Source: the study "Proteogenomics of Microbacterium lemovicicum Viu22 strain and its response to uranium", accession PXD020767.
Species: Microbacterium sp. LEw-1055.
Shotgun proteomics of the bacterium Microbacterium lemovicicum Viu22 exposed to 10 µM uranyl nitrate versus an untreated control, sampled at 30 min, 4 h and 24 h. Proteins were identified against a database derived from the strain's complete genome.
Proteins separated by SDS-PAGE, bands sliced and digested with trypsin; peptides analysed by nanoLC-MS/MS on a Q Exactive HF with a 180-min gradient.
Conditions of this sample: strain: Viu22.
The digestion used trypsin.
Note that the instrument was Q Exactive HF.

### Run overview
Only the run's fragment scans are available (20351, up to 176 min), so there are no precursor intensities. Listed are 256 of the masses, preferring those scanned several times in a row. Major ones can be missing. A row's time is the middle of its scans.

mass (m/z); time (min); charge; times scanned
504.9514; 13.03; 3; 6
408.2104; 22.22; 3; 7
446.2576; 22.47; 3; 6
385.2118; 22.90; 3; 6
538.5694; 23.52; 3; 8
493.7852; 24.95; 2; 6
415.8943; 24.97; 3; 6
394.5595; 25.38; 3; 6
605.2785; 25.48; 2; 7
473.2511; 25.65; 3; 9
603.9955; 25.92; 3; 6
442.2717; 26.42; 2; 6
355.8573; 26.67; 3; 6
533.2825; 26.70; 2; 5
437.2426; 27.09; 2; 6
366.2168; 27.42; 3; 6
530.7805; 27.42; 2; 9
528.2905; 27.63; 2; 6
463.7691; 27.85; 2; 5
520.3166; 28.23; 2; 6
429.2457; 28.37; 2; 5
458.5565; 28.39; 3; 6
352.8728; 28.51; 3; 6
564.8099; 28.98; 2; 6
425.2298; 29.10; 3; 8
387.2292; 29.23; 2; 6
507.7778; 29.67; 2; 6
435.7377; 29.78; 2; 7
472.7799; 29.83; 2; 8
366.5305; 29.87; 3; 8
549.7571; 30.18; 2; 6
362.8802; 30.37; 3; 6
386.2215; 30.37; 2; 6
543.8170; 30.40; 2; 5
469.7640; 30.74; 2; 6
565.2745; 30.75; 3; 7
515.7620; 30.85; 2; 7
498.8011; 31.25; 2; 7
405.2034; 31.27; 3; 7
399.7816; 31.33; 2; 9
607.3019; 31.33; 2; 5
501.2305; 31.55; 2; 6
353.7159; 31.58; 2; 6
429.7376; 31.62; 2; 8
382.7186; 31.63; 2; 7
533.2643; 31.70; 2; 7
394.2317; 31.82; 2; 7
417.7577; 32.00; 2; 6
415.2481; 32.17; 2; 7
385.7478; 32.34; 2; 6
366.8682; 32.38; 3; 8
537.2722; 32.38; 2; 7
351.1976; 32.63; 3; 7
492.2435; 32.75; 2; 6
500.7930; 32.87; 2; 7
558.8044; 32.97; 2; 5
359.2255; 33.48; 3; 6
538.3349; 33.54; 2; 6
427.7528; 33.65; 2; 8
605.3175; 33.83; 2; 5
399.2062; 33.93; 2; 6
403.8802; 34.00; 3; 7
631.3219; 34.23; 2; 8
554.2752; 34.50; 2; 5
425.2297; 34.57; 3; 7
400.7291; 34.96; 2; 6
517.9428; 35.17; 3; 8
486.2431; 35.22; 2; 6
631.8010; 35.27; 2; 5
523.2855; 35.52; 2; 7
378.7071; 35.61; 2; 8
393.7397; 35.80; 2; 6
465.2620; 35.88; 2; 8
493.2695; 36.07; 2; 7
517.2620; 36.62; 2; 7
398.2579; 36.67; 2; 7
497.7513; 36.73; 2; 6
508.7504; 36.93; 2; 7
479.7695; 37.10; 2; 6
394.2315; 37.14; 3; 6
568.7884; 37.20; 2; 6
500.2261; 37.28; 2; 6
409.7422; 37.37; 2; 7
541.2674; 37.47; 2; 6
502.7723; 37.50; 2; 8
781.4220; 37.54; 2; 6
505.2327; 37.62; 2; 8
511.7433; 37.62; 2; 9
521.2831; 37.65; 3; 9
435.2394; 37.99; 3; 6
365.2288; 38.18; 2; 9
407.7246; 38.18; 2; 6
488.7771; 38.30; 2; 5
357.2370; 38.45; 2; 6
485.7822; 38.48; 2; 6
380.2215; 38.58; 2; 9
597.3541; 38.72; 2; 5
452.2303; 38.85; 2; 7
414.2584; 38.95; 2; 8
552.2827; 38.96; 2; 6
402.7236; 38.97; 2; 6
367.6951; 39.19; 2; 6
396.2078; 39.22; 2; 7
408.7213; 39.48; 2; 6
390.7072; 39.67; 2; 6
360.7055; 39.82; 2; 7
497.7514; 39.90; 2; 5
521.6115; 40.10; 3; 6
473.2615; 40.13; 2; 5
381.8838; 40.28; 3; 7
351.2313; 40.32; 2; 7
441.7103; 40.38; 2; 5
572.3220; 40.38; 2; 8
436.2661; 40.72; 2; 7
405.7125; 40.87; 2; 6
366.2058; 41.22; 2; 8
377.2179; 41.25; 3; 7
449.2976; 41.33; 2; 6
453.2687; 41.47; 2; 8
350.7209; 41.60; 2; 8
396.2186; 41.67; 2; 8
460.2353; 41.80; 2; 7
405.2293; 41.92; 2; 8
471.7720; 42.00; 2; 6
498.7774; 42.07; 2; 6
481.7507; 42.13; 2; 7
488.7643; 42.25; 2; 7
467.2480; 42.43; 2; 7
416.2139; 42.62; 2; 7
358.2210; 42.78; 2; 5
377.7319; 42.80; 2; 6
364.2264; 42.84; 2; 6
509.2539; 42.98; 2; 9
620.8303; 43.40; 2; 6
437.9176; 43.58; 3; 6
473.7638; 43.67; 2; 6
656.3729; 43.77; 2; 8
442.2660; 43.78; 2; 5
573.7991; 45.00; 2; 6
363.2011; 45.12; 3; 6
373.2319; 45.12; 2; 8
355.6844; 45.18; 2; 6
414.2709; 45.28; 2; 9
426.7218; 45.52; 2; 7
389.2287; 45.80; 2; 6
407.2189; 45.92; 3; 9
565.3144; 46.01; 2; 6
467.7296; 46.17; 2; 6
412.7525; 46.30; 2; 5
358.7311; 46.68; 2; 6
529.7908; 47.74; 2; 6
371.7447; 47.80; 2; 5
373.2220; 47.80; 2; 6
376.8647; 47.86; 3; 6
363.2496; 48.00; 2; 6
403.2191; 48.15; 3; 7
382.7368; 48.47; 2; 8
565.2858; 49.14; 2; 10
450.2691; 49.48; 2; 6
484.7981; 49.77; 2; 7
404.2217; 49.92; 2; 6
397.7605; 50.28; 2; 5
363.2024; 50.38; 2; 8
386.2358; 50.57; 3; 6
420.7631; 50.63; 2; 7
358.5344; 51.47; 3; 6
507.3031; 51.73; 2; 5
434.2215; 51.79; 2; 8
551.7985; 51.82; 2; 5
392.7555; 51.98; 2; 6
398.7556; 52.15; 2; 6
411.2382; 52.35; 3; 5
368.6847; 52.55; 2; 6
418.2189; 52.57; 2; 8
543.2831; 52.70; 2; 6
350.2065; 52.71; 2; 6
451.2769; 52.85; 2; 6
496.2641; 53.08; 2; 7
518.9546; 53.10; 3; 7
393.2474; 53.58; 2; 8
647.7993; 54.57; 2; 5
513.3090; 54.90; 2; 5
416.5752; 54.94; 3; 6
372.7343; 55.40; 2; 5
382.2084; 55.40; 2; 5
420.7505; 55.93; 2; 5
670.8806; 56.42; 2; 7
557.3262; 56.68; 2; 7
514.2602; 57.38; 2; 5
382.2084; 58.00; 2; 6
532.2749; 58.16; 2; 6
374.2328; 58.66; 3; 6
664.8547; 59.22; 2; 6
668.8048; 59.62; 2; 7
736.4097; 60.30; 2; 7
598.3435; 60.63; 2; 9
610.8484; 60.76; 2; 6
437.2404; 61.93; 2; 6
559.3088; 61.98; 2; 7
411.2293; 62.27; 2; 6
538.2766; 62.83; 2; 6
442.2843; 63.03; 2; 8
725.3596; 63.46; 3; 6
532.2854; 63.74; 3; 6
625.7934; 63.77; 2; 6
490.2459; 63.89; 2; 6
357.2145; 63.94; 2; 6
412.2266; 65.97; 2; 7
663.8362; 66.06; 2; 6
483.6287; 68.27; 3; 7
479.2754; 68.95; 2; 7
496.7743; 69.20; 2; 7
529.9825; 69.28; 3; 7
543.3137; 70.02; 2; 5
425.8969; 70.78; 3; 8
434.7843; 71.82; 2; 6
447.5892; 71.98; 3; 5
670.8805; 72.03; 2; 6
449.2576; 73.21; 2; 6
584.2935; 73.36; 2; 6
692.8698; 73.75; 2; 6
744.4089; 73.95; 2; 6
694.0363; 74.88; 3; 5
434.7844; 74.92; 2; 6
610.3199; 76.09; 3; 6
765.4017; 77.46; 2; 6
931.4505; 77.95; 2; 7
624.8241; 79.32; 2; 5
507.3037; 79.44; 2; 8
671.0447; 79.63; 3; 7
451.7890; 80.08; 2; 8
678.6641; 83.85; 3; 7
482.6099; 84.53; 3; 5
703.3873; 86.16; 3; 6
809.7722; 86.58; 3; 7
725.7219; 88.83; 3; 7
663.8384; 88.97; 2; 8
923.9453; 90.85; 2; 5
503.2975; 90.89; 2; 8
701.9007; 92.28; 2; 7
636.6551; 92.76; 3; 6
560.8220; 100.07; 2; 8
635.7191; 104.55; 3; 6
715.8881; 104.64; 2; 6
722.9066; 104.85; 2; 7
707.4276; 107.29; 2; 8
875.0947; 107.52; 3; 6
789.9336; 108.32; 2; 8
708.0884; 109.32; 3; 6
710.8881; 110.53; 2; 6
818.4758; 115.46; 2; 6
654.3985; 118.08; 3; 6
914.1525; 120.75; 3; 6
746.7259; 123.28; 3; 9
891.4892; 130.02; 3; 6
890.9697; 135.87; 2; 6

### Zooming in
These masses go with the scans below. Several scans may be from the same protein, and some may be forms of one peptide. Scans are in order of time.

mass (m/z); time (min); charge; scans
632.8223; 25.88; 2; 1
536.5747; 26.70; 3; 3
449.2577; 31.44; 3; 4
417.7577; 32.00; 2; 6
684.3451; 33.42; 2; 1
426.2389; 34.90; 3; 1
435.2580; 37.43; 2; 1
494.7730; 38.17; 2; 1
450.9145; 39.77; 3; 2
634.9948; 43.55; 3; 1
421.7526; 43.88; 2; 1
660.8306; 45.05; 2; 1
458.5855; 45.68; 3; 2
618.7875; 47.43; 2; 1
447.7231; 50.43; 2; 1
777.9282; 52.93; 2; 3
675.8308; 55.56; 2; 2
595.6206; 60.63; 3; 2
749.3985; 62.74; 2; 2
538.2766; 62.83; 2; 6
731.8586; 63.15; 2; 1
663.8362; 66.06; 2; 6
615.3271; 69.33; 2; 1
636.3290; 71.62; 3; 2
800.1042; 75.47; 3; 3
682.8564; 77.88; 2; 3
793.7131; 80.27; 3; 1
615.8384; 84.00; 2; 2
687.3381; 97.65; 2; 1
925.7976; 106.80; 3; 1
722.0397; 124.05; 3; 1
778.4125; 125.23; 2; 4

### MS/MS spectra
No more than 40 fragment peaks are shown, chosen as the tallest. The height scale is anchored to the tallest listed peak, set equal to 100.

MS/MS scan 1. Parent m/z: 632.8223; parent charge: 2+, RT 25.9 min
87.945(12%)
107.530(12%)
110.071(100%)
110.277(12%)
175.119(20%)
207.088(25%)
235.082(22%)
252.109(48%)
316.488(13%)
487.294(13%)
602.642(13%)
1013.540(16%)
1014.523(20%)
Ions assigned: {"y1 +R": 175.119, "y5": 487.294, "y10": 1013.540, "b2 +HN": 252.109, "b2-NH3": 235.082, "H immonium": 110.071}
Likeliest peptide: HNPTVNDAVAAR - highly likely

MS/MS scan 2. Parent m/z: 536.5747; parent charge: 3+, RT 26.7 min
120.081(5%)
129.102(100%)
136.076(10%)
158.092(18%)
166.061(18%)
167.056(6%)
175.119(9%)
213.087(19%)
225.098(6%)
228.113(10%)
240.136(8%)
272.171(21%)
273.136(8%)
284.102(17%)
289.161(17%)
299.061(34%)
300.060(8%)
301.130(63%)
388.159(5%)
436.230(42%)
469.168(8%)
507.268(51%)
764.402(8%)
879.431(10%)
Ions assigned: {"y1 +R": 175.119, "y3 +GG": 289.161, "y4 +F": 436.230, "y5 +A": 507.268, "y7 +EK": 764.402, "y8 +D": 879.431, "b2 +YH": 301.130, "b3 +S": 388.159, "y1-NH3": 158.092, "a2": 273.136, "int DP": 213.087, "int HS": 225.098, "int HSED": 469.168, "F immonium": 120.081, "Y immonium": 136.076}
Likeliest peptide: YHSEDPDEKAFGGR - almost certain

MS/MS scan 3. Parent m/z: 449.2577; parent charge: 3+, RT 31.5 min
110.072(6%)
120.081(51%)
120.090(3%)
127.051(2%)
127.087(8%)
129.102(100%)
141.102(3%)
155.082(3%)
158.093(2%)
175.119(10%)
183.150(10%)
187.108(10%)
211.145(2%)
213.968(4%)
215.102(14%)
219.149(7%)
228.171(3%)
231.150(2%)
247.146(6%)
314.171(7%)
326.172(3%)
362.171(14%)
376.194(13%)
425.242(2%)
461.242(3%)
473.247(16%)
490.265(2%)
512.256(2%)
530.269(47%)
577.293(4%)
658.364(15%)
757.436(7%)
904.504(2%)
Ions assigned: {"y1 +R": 175.119, "y4 +GSG": 376.194, "y5 +P": 473.247, "y6 +G": 530.269, "y7 +K": 658.364, "y8 +V": 757.436, "y9 +F": 904.504, "b2 +KV": 228.171, "y1-NH3": 158.093, "y6-H2O": 512.256, "b2-NH3": 211.145, "b3-NH3": 326.172, "b4-NH3": 425.242, "int GP-CO": 127.087, "int GP": 155.082, "int VD-CO": 187.108, "int VD": 215.102, "int VF-CO": 219.149, "int VF": 247.146, "int VDV": 314.171, "int DVF": 362.171, "int VDVF": 461.242, "F immonium": 120.081}
Likeliest peptide: KVDVFVKGPGSGR - almost certain

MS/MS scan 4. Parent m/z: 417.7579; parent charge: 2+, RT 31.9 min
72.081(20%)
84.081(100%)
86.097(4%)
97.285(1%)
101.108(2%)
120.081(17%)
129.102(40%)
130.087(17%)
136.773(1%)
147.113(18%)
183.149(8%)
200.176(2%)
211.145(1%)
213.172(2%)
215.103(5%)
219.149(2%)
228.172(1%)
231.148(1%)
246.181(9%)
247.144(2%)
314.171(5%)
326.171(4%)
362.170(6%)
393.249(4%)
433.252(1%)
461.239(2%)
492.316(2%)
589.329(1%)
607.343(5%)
Against scan 3, this peptide measures about 511.25 Da lighter. Shared peaks include scan 3's b2. Shifted by that mass: that scan's y7 to 147.113 (y1 here), y8 to 246.181 (y2 here), y9 to 393.249 (y3 here).
Ions assigned: {"y1 +K": 147.113, "y2 +V": 246.181, "y3 +F": 393.249, "y4 +V": 492.316, "y5 +D": 607.343, "b2 +KV": 228.172, "b5 +DVF": 589.329, "y1-H2O": 129.102, "y1-NH3": 130.087, "b2-NH3": 211.145, "b3-NH3": 326.171, "a1": 101.108, "a2": 200.176, "int VDV": 314.171, "int DVF": 362.170, "int VDVF": 461.239, "V immonium": 72.081, "K-NH3 immonium": 84.081, "F immonium": 120.081}
Likeliest peptide: KVDVFVK - almost certain

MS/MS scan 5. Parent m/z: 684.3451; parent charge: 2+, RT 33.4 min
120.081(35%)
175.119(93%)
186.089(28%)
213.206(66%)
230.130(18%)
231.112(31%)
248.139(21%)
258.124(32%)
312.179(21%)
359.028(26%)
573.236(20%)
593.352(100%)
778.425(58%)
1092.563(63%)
Ions assigned: {"y1 +R": 175.119, "y2 +H": 312.179, "y5 +PAI": 593.352, "y7 +AN": 778.425, "y10 +ANE": 1092.563, "b2-H2O": 258.124, "b5-NH3": 573.236, "a2": 248.139, "int AN": 186.089, "F immonium": 120.081}
Likeliest peptide: QFANEANPAIHR - highly likely

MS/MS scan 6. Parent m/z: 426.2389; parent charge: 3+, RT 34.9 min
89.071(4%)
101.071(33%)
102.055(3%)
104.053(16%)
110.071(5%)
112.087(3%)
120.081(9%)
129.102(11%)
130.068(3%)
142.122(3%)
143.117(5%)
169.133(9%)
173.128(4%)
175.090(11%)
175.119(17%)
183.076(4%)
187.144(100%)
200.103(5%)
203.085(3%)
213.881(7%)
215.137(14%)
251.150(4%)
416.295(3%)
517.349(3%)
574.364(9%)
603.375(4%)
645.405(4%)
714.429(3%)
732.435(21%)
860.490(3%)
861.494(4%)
Ions assigned: {"y1 +R": 175.119, "y3 +LK": 416.295, "y4 +T": 517.349, "y5 +G": 574.364, "y6 +A": 645.405, "y7 +S": 732.435, "y8 +Q": 860.490, "b2 +TL": 215.137, "y7-H2O": 714.429, "a2": 187.144, "int MA-CO": 175.090, "int AQ": 200.103, "int MA": 203.085, "Q immonium": 101.071, "M immonium": 104.053, "R-NH3 immonium": 112.087}
Likeliest peptide: TLMAQSAGTLKR - almost certain

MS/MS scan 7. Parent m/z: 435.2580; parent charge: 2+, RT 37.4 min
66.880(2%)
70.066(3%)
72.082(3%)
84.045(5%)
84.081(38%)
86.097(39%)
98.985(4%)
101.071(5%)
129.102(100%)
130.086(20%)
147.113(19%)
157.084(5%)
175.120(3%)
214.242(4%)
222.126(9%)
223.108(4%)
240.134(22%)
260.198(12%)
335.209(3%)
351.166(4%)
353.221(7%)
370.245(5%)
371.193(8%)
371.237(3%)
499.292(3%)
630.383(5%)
Ions assigned: {"y1 +K": 147.113, "y2 +L": 260.198, "y5 +LEQ": 630.383, "b2 +[Gln->pyro-Glu]-QK": 240.134, "b3 +L": 353.221, "y1-H2O": 129.102, "y1-NH3": 130.086, "y3-H2O": 370.245, "y4-H2O": 499.292, "b2-H2O": 222.126, "b2-NH3": 223.108, "b3-H2O": 335.209, "a1": 84.045, "int LEQ": 371.193, "K-NH3 immonium": 84.081, "L/I immonium": 86.097, "Q immonium": 101.071}
Likeliest peptide: [Gln->pyro-Glu]-QKLEQLK - almost certain

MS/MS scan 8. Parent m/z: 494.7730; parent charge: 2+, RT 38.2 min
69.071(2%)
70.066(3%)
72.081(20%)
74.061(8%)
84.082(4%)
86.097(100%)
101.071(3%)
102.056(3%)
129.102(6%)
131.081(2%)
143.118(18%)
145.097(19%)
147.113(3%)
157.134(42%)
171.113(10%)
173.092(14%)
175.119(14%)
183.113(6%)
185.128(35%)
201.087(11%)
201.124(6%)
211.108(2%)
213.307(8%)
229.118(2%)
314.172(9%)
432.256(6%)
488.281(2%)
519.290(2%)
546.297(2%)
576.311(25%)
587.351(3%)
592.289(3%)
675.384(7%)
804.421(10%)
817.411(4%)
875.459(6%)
Ions assigned: {"y1 +R": 175.119, "y4 +GLS": 432.256, "y5 +S": 519.290, "y6 +G": 576.311, "y7 +V": 675.384, "y8 +E": 804.421, "y9 +A": 875.459, "b2 +IA": 185.128, "b3 +E": 314.172, "a2": 157.134, "int GL-CO": 143.118, "int GL": 171.113, "int AE-CO": 173.092, "int LS-H2O": 183.113, "int AE": 201.087, "int LS": 201.124, "int EV-H2O": 211.108, "int EV": 229.118, "V immonium": 72.081, "L/I immonium": 86.097, "E immonium": 102.056}
Likeliest peptide: IAEVGSGLSR - almost certain

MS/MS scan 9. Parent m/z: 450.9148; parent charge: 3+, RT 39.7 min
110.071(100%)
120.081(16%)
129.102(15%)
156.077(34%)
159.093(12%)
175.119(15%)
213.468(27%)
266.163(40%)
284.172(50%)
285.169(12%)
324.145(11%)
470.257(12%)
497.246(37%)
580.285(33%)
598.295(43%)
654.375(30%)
Ions assigned: {"y2 +HK": 284.172, "y3 +W": 470.257, "y5 +AL": 654.375, "b3 +AGR": 285.169, "b5 +PD": 497.246, "b6 +T": 598.295, "y1-H2O": 129.102, "y2-H2O": 266.163, "b6-H2O": 580.285, "int WH": 324.145, "H immonium": 110.071, "W immonium": 159.093}
Likeliest peptide: AGRPDTVALWHK - almost certain

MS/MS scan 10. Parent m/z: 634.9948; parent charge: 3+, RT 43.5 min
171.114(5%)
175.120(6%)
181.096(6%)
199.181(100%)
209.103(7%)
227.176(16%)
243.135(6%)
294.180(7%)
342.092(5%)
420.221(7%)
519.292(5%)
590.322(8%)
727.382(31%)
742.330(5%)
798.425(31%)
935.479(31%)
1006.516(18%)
Ions assigned: {"y1 +R": 175.120, "y4 +SAS": 420.221, "y5 +V": 519.292, "y6 +A": 590.322, "y7 +H": 727.382, "y8 +A": 798.425, "y9 +H": 935.479, "y10 +A": 1006.516, "b2 +LI": 227.176, "a2": 199.181, "int AV": 171.114, "int AH": 209.103, "int IE": 243.135}
Likeliest peptide: LIEDDPTLAHAHAVSASR - almost certain

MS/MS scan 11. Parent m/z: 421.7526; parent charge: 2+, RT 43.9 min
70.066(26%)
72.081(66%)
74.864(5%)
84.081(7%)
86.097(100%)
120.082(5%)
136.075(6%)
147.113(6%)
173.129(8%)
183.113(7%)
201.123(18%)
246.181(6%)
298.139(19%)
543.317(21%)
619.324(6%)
Ions assigned: {"y1 +K": 147.113, "y2 +V": 246.181, "y5 +PAE": 543.317, "b2 +IS": 201.123, "b2-H2O": 183.113, "a2": 173.129, "int PAE": 298.139, "P immonium": 70.066, "V immonium": 72.081, "K-NH3 immonium": 84.081, "L/I immonium": 86.097}
Likeliest peptide: ISVPAEVK - almost certain

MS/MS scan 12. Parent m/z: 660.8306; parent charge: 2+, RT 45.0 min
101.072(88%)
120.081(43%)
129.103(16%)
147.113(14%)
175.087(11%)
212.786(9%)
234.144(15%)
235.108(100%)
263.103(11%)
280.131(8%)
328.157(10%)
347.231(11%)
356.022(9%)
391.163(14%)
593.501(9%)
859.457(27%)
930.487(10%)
Ions assigned: {"y1 +K": 147.113, "y2 +S": 234.144, "y3 +L": 347.231, "y8": 859.457, "y9 +A": 930.487, "b2 +DF": 263.103, "b3 +Q": 391.163, "y1-H2O": 129.103, "a2": 235.108, "Q immonium": 101.072, "F immonium": 120.081}
Likeliest peptide: DFQAANAQQLSK - almost certain

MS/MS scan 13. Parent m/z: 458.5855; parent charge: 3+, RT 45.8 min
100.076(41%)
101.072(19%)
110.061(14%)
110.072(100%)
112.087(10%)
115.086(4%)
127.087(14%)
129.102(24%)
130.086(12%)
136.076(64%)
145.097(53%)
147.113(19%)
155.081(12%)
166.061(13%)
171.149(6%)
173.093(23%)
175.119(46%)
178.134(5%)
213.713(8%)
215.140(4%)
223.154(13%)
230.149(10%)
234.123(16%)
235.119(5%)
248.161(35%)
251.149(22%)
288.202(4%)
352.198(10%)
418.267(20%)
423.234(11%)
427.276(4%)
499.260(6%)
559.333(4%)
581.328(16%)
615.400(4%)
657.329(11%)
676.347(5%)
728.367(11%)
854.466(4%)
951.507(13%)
Ions assigned: {"y1 +K": 147.113, "y2 +T": 248.161, "y4 +GI": 418.267, "y5 +Y": 581.328, "y8 +SSV": 854.466, "y9 +P": 951.507, "b2 +AT": 173.093, "b4 +LH": 423.234, "y1-H2O": 129.102, "y1-NH3": 130.086, "y2-H2O": 230.149, "b2-H2O": 155.081, "b7-H2O": 676.347, "a2": 145.097, "int TL": 215.140, "int LH-CO": 223.154, "int HP": 235.119, "int LH": 251.149, "int TLH": 352.198, "H immonium": 110.072, "Y immonium": 136.076}
Likeliest peptide: ATLHPSSVYGITK - almost certain

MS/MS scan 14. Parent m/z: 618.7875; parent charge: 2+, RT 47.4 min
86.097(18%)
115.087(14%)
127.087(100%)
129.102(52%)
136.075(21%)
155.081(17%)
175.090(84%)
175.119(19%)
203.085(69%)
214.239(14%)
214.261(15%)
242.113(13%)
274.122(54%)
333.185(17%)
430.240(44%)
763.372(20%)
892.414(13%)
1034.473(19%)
Ions assigned: {"y1 +R": 175.119, "y4 +SPA": 430.240, "y7 +GFE": 763.372, "y8 +E": 892.414, "b2 +AM": 203.085, "b3 +A": 274.122, "a2": 175.090}
Likeliest peptide: AMAAEGFESPAR - almost certain

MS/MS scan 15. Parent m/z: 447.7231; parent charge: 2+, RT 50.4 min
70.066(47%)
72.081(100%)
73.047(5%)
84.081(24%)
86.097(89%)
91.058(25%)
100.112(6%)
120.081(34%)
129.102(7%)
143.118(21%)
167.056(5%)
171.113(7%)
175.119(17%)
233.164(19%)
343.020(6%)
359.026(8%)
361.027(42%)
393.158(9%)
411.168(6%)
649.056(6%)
Ions assigned: none
Likeliest peptide: none found

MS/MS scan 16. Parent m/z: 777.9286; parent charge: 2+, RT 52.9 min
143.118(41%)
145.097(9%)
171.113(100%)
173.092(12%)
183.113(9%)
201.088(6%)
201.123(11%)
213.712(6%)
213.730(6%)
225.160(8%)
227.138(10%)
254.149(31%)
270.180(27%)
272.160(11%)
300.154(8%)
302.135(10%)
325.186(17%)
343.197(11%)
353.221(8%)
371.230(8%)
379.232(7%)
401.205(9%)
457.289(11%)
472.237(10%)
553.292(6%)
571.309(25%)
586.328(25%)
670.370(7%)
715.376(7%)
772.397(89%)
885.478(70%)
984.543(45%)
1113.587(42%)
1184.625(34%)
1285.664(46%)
Ions assigned: {"y4": 457.289, "y5 +E": 586.328, "y6 +E": 715.376, "y7 +G": 772.397, "y8 +L": 885.478, "y9 +V": 984.543, "y10 +E": 1113.587, "y11 +A": 1184.625, "y12 +T": 1285.664, "b2 +VA": 171.113, "b3 +V": 270.180, "b4 +T": 371.230, "b6 +AE": 571.309, "b7 +V": 670.370, "y2-NH3": 227.138, "b4-H2O": 353.221, "b6-H2O": 553.292, "a2": 143.118, "int TA-CO": 145.097, "int TA": 173.092, "int VT-H2O": 183.113, "int AE": 201.088, "int VT": 201.123, "int AVT-H2O": 254.149, "int AVT": 272.160, "int AEV": 300.154, "int TAE": 302.135, "int AVTA": 343.197, "int VTAE": 401.205}
Likeliest peptide: VAVTAEVLGEERGPK - almost certain

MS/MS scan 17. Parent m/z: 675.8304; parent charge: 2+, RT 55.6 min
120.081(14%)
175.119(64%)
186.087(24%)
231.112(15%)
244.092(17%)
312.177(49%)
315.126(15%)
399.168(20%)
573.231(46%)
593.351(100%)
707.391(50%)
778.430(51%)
Compared with scan 5, the neutral mass is about 17.03 Da lighter. Shared peaks include that scan's y1, y2, y5 and y7.
Ions assigned: {"y1 +R": 175.119, "y2 +H": 312.177, "y5 +PAI": 593.351, "y6 +N": 707.391, "y7 +A": 778.430, "b5": 573.231, "a2": 231.112, "int AN": 186.087, "int NE": 244.092, "F immonium": 120.081}
Likeliest peptide: [Gln->pyro-Glu]-QFANEANPAIHR - highly likely

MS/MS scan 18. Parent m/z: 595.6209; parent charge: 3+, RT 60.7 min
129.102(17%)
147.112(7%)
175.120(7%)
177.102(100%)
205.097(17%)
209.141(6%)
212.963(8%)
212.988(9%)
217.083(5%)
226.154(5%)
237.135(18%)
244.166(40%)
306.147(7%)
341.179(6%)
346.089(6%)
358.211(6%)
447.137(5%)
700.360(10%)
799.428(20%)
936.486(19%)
Ions assigned: {"y1 +K": 147.112, "y2 +P": 244.166, "y3 +N": 358.211, "y7": 700.360, "y8 +V": 799.428, "y9 +H": 936.486, "b2 +GF": 205.097, "b3 +T": 306.147, "y1-H2O": 129.102, "y2-H2O": 226.154, "y3-NH3": 341.179, "a2": 177.102, "int VH-CO": 209.141, "int TD": 217.083, "int VH": 237.135, "int DDD": 346.089, "int TDDD": 447.137}
Likeliest peptide: GFTDDDVVHVEGGVNPK - almost certain

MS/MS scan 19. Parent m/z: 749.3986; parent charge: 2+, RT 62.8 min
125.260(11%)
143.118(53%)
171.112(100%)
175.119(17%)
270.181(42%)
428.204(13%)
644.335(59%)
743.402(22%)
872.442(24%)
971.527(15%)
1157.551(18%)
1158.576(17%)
Ions assigned: {"y1 +R": 175.119, "y6": 644.335, "y7 +V": 743.402, "y8 +E": 872.442, "b2 +AV": 171.112, "b3 +V": 270.181, "a2": 143.118}
Likeliest peptide: AVVAGEVEVPVGSER - almost certain

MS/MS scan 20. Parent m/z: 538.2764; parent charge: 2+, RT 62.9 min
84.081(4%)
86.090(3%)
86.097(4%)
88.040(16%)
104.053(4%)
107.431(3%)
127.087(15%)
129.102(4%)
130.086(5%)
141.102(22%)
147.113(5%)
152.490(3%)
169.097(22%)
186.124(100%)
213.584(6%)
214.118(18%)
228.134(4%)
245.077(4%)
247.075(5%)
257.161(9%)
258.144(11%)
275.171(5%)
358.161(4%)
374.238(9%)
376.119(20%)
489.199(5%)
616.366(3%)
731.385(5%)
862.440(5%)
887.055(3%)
Ions assigned: {"y1 +K": 147.113, "y2 +Q": 275.171, "y3 +V": 374.238, "y5 +EI": 616.366, "y6 +D": 731.385, "y7 +M": 862.440, "b2 +NV": 214.118, "y1-H2O": 129.102, "y1-NH3": 130.086, "y2-H2O": 257.161, "y2-NH3": 258.144, "a2": 186.124, "int VQ": 228.134, "int DE": 245.077, "int MD": 247.075, "int DEI": 358.161, "int MDE": 376.119, "int MDEI": 489.199, "K-NH3 immonium": 84.081, "L/I immonium": 86.097, "D immonium": 88.040, "M immonium": 104.053}
Likeliest peptide: NVMDEIVQK - almost certain

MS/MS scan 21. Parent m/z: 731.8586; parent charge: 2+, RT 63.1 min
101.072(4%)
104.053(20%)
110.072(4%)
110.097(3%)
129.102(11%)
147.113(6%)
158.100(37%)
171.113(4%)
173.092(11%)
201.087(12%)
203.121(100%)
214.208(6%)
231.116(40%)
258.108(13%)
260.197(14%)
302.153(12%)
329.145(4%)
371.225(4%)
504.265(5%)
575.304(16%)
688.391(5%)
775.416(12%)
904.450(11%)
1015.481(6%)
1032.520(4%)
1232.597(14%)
Ions assigned: {"y1 +K": 147.113, "y2 +I": 260.197, "y4 +DE": 504.265, "y5 +A": 575.304, "y6 +I": 688.391, "y7 +S": 775.416, "y8 +E": 904.450, "y9 +Q": 1032.520, "y11 +AE": 1232.597, "b2 +MV": 231.116, "b3 +A": 302.153, "y1-H2O": 129.102, "y3-H2O": 371.225, "y9-NH3": 1015.481, "a2": 203.121, "int VA": 171.113, "int AE-CO": 173.092, "int AE": 201.087, "int EQ": 258.108, "int AEQ": 329.145, "Q immonium": 101.072, "M immonium": 104.053}
Likeliest peptide: MVAEQESIADEIK - almost certain

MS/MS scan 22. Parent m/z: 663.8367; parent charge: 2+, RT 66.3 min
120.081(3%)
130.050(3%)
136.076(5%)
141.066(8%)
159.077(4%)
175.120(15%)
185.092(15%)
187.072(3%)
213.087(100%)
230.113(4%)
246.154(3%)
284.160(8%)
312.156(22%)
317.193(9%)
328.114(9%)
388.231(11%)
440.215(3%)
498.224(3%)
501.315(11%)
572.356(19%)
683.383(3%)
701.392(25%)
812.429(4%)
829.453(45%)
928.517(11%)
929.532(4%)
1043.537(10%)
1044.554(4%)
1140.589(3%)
Ions assigned: {"y1 +R": 175.120, "y2 +A": 246.154, "y3 +A": 317.193, "y4 +A": 388.231, "y5 +L": 501.315, "y6 +A": 572.356, "y7 +E": 701.392, "y8 +Q": 829.453, "y9 +V": 928.517, "y10 +D": 1043.537, "y11 +P": 1140.589, "b2 +AD": 187.072, "b5 +PDV": 498.224, "y7-H2O": 683.383, "y8-NH3": 812.429, "a2": 159.077, "int DP-CO": 185.092, "int DP": 213.087, "int PDV": 312.156, "int DPD": 328.114, "int PDVQ": 440.215}
Likeliest peptide: ADPDVQEALAAAR - almost certain

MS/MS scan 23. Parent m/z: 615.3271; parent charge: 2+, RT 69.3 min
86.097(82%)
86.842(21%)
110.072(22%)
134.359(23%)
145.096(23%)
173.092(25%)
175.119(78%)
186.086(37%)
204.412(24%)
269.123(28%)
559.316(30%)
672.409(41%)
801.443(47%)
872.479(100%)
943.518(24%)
Ions assigned: {"y1 +R": 175.119, "y5": 559.316, "y6 +L": 672.409, "y7 +E": 801.443, "y8 +A": 872.479, "y9 +A": 943.518, "b3 +GGA": 186.086, "b4-H2O": 269.123, "int AT-CO": 145.096, "int AT": 173.092, "L/I immonium": 86.097}
Likeliest peptide: GGATAAELAELAR - almost certain

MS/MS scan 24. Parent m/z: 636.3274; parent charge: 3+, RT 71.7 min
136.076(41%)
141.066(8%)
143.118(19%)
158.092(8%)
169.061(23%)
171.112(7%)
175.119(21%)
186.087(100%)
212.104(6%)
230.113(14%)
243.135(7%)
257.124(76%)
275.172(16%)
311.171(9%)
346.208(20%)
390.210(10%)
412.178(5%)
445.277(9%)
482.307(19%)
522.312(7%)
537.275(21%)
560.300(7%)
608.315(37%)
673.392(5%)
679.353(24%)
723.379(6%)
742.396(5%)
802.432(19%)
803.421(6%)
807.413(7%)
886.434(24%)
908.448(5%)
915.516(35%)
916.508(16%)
Ions assigned: {"y1 +R": 175.119, "y3 +TN": 390.210, "y4 +F": 537.275, "y5 +A": 608.315, "y6 +A": 679.353, "y7 +Q": 807.413, "y8 +T": 908.448, "b2 +GI": 171.112, "b5 +LHT": 522.312, "b8 +SGG": 723.379, "b9 +Y": 886.434, "y1-NH3": 158.092, "a2": 143.118, "Y immonium": 136.076}
Likeliest peptide: GILHTSGGYLTQAAFTNR - highly likely
Probable co-eluting peptide: ANAVLELDVAGAK [z=2] - b2 186.087, b3 257.124, y3 275.172, y4 346.208, y5 445.277, y6 560.300, y7 673.392, y8 802.432, y9 915.516

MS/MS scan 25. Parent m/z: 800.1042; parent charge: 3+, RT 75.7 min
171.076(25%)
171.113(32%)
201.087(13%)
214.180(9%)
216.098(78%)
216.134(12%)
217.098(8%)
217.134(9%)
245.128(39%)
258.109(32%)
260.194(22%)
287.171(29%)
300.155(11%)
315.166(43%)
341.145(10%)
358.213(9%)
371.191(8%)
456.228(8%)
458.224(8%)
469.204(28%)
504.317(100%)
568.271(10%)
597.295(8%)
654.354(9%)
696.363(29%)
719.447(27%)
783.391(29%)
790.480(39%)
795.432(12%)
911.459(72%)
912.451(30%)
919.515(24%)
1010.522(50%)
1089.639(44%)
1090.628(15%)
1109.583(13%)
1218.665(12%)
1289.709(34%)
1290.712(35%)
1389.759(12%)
Ions assigned: {"y2 +IK": 260.194, "y4 +PF": 504.317, "y6 +SK": 719.447, "y7 +A": 790.480, "y8 +E": 919.515, "y10 +GL": 1089.639, "y11 +E": 1218.665, "y12 +A": 1289.709, "b3 +SGA": 216.098, "b4 +V": 315.166, "b7 +KPN": 654.354, "b8 +E": 783.391, "b9 +Q": 911.459, "b9++": 456.228, "b10 +V": 1010.522, "b11 +V": 1109.583, "a4": 287.171, "int AV": 171.113, "int AE": 201.087, "int SK": 216.134, "int PF-CO": 217.134, "int PF": 245.128, "int EQ": 258.109, "int VAE": 300.155, "int PNE": 341.145, "int PFI": 358.213, "int AEGL": 371.191, "int PNEQ": 469.204, "int PNEQV": 568.271, "y12 M+1": 1290.712}
Likeliest peptide: SGAVKPNEQVVAEGLEASKPFIK - almost certain

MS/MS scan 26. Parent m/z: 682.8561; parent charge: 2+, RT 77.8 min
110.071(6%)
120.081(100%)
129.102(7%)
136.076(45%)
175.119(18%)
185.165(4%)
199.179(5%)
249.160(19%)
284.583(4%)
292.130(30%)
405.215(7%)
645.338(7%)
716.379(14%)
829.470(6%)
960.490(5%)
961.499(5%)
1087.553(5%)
Ions assigned: {"y1 +R": 175.119, "y5": 645.338, "y6 +A": 716.379, "y7 +L": 829.470, "y9 +EE": 1087.553, "a2": 249.160, "int AGLY": 405.215, "H immonium": 110.071, "Y immonium": 136.076}
Likeliest peptide: YLEELAGLYHR isolated at M+1 - almost certain

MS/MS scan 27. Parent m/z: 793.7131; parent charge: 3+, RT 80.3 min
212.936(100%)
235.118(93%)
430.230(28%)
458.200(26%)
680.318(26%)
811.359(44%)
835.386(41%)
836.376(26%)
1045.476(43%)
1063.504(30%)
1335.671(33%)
Ions assigned: {"y4": 430.230, "y6 +SY": 680.318, "y7 +M": 811.359, "y9 +PH": 1045.476, "b4": 458.200, "b7 +YTI": 835.386, "b9 +LD": 1063.504, "int PH": 235.118}
Likeliest peptide: RGEDYTILDTVAPHMSYGPEK - highly likely

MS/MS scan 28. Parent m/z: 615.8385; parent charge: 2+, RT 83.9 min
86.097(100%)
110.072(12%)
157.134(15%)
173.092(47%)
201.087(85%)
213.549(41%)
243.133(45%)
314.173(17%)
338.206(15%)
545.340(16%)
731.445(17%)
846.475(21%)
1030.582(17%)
Ions assigned: {"y5": 545.340, "y7 +SV": 731.445, "y8 +D": 846.475, "y10 +LA": 1030.582, "b2 +AE": 201.087, "b3 +L": 314.173, "a2": 173.092, "int EL": 243.133, "L/I immonium": 86.097}
Likeliest peptide: AELADSVASVLR - highly likely

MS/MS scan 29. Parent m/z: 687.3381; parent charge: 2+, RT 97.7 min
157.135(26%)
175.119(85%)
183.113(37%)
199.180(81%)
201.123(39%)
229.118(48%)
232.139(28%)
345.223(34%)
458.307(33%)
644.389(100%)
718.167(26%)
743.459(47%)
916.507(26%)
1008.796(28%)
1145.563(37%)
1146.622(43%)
Ions assigned: {"y1 +R": 175.119, "y2 +G": 232.139, "y3 +L": 345.223, "y4 +L": 458.307, "y5 +W": 644.389, "y6 +V": 743.459, "y10": 1145.563, "b2 +LD": 229.118, "a2": 201.123}
Likeliest peptide: LDDDGDVWLLGR - almost certain

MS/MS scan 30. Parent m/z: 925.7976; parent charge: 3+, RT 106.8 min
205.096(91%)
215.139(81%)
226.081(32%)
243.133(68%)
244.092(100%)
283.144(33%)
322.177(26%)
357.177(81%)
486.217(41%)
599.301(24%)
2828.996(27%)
Ions assigned: {"y3 +FGV": 322.177, "b2 +IE": 243.133, "b3 +N": 357.177, "b4 +E": 486.217, "b5 +I": 599.301, "a2": 215.139, "int FG": 205.096, "int EN-H2O": 226.081, "int EN": 244.092}
Likeliest peptide: IENEIQPINARPHPFEYELYFGV - about even

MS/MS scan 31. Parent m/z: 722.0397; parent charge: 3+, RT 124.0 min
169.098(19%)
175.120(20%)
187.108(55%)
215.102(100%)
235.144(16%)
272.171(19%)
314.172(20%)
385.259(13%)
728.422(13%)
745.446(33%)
Ions assigned: {"y1 +R": 175.120, "y2 +P": 272.171, "y3 +L": 385.259, "y6 +FGR": 745.446, "b2 +VD": 215.102, "b3 +V": 314.172, "y6-NH3": 728.422, "a2": 187.108}
Likeliest peptide: VDVYGSLAELEQDFGRLPR - highly likely

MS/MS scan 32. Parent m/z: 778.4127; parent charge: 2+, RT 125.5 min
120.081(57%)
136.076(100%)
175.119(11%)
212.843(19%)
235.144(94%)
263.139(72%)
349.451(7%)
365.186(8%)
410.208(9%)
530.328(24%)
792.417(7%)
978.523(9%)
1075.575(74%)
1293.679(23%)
Ions assigned: {"y1 +R": 175.119, "y4 +ILE": 530.328, "y6 +FD": 792.417, "y8 +SV": 978.523, "y9 +P": 1075.575, "y11 +FA": 1293.679, "b2 +YV": 263.139, "b3 +F": 410.208, "a2": 235.144, "F immonium": 120.081, "Y immonium": 136.076}
Likeliest peptide: YVFAPSVFDILER - almost certain

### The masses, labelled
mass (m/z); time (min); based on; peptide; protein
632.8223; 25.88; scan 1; HNPTVNDAVAAR; -
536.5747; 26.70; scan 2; YHSEDPDEKAFGGR; -
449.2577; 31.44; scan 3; KVDVFVKGPGSGR; rpsK
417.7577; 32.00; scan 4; KVDVFVK; rpsK
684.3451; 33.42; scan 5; QFANEANPAIHR; -
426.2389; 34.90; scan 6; TLMAQSAGTLKR; -
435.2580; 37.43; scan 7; [Gln->pyro-Glu]-QKLEQLK; -
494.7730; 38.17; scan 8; IAEVGSGLSR; -
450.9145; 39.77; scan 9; AGRPDTVALWHK; -
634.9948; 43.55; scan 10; LIEDDPTLAHAHAVSASR; -
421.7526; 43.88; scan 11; ISVPAEVK; -
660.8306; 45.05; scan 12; DFQAANAQQLSK; -
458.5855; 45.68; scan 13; ATLHPSSVYGITK; -
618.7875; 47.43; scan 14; AMAAEGFESPAR; -
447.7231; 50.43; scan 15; unassigned; -
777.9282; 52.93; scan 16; VAVTAEVLGEERGPK; -
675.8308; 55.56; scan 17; [Gln->pyro-Glu]-QFANEANPAIHR; -
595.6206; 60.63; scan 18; GFTDDDVVHVEGGVNPK; -
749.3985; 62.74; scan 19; AVVAGEVEVPVGSER; -
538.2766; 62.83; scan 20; NVMDEIVQK; -
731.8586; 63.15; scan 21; MVAEQESIADEIK; -
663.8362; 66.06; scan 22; ADPDVQEALAAAR; -
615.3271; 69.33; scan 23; GGATAAELAELAR; -
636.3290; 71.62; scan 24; GILHTSGGYLTQAAFTNR; acs
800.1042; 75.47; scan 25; SGAVKPNEQVVAEGLEASKPFIK; -
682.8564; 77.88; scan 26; YLEELAGLYHR isolated at M+1; argS
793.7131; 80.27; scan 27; RGEDYTILDTVAPHMSYGPEK; -
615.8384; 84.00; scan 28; AELADSVASVLR; -
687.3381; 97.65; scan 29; LDDDGDVWLLGR; acs
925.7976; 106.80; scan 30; IENEIQPINARPHPFEYELYFGV (uncertain); -
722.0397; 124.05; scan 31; VDVYGSLAELEQDFGRLPR; -
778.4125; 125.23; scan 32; YVFAPSVFDILER; -

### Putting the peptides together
- Scans 3 and 4: 2 peptides of Small ribosomal subunit protein uS11 (rpsK, A0A147F509, Microbacterium testaceum). These scans cover residues 84-96 of its 132 residues.
- Scans 24 and 29: 2 peptides of Acetyl-coenzyme A synthetase (acs, A0A2T7WPP7, Microbacterium testaceum). These scans cover residues 278-295 and 512-523 of its 655 residues.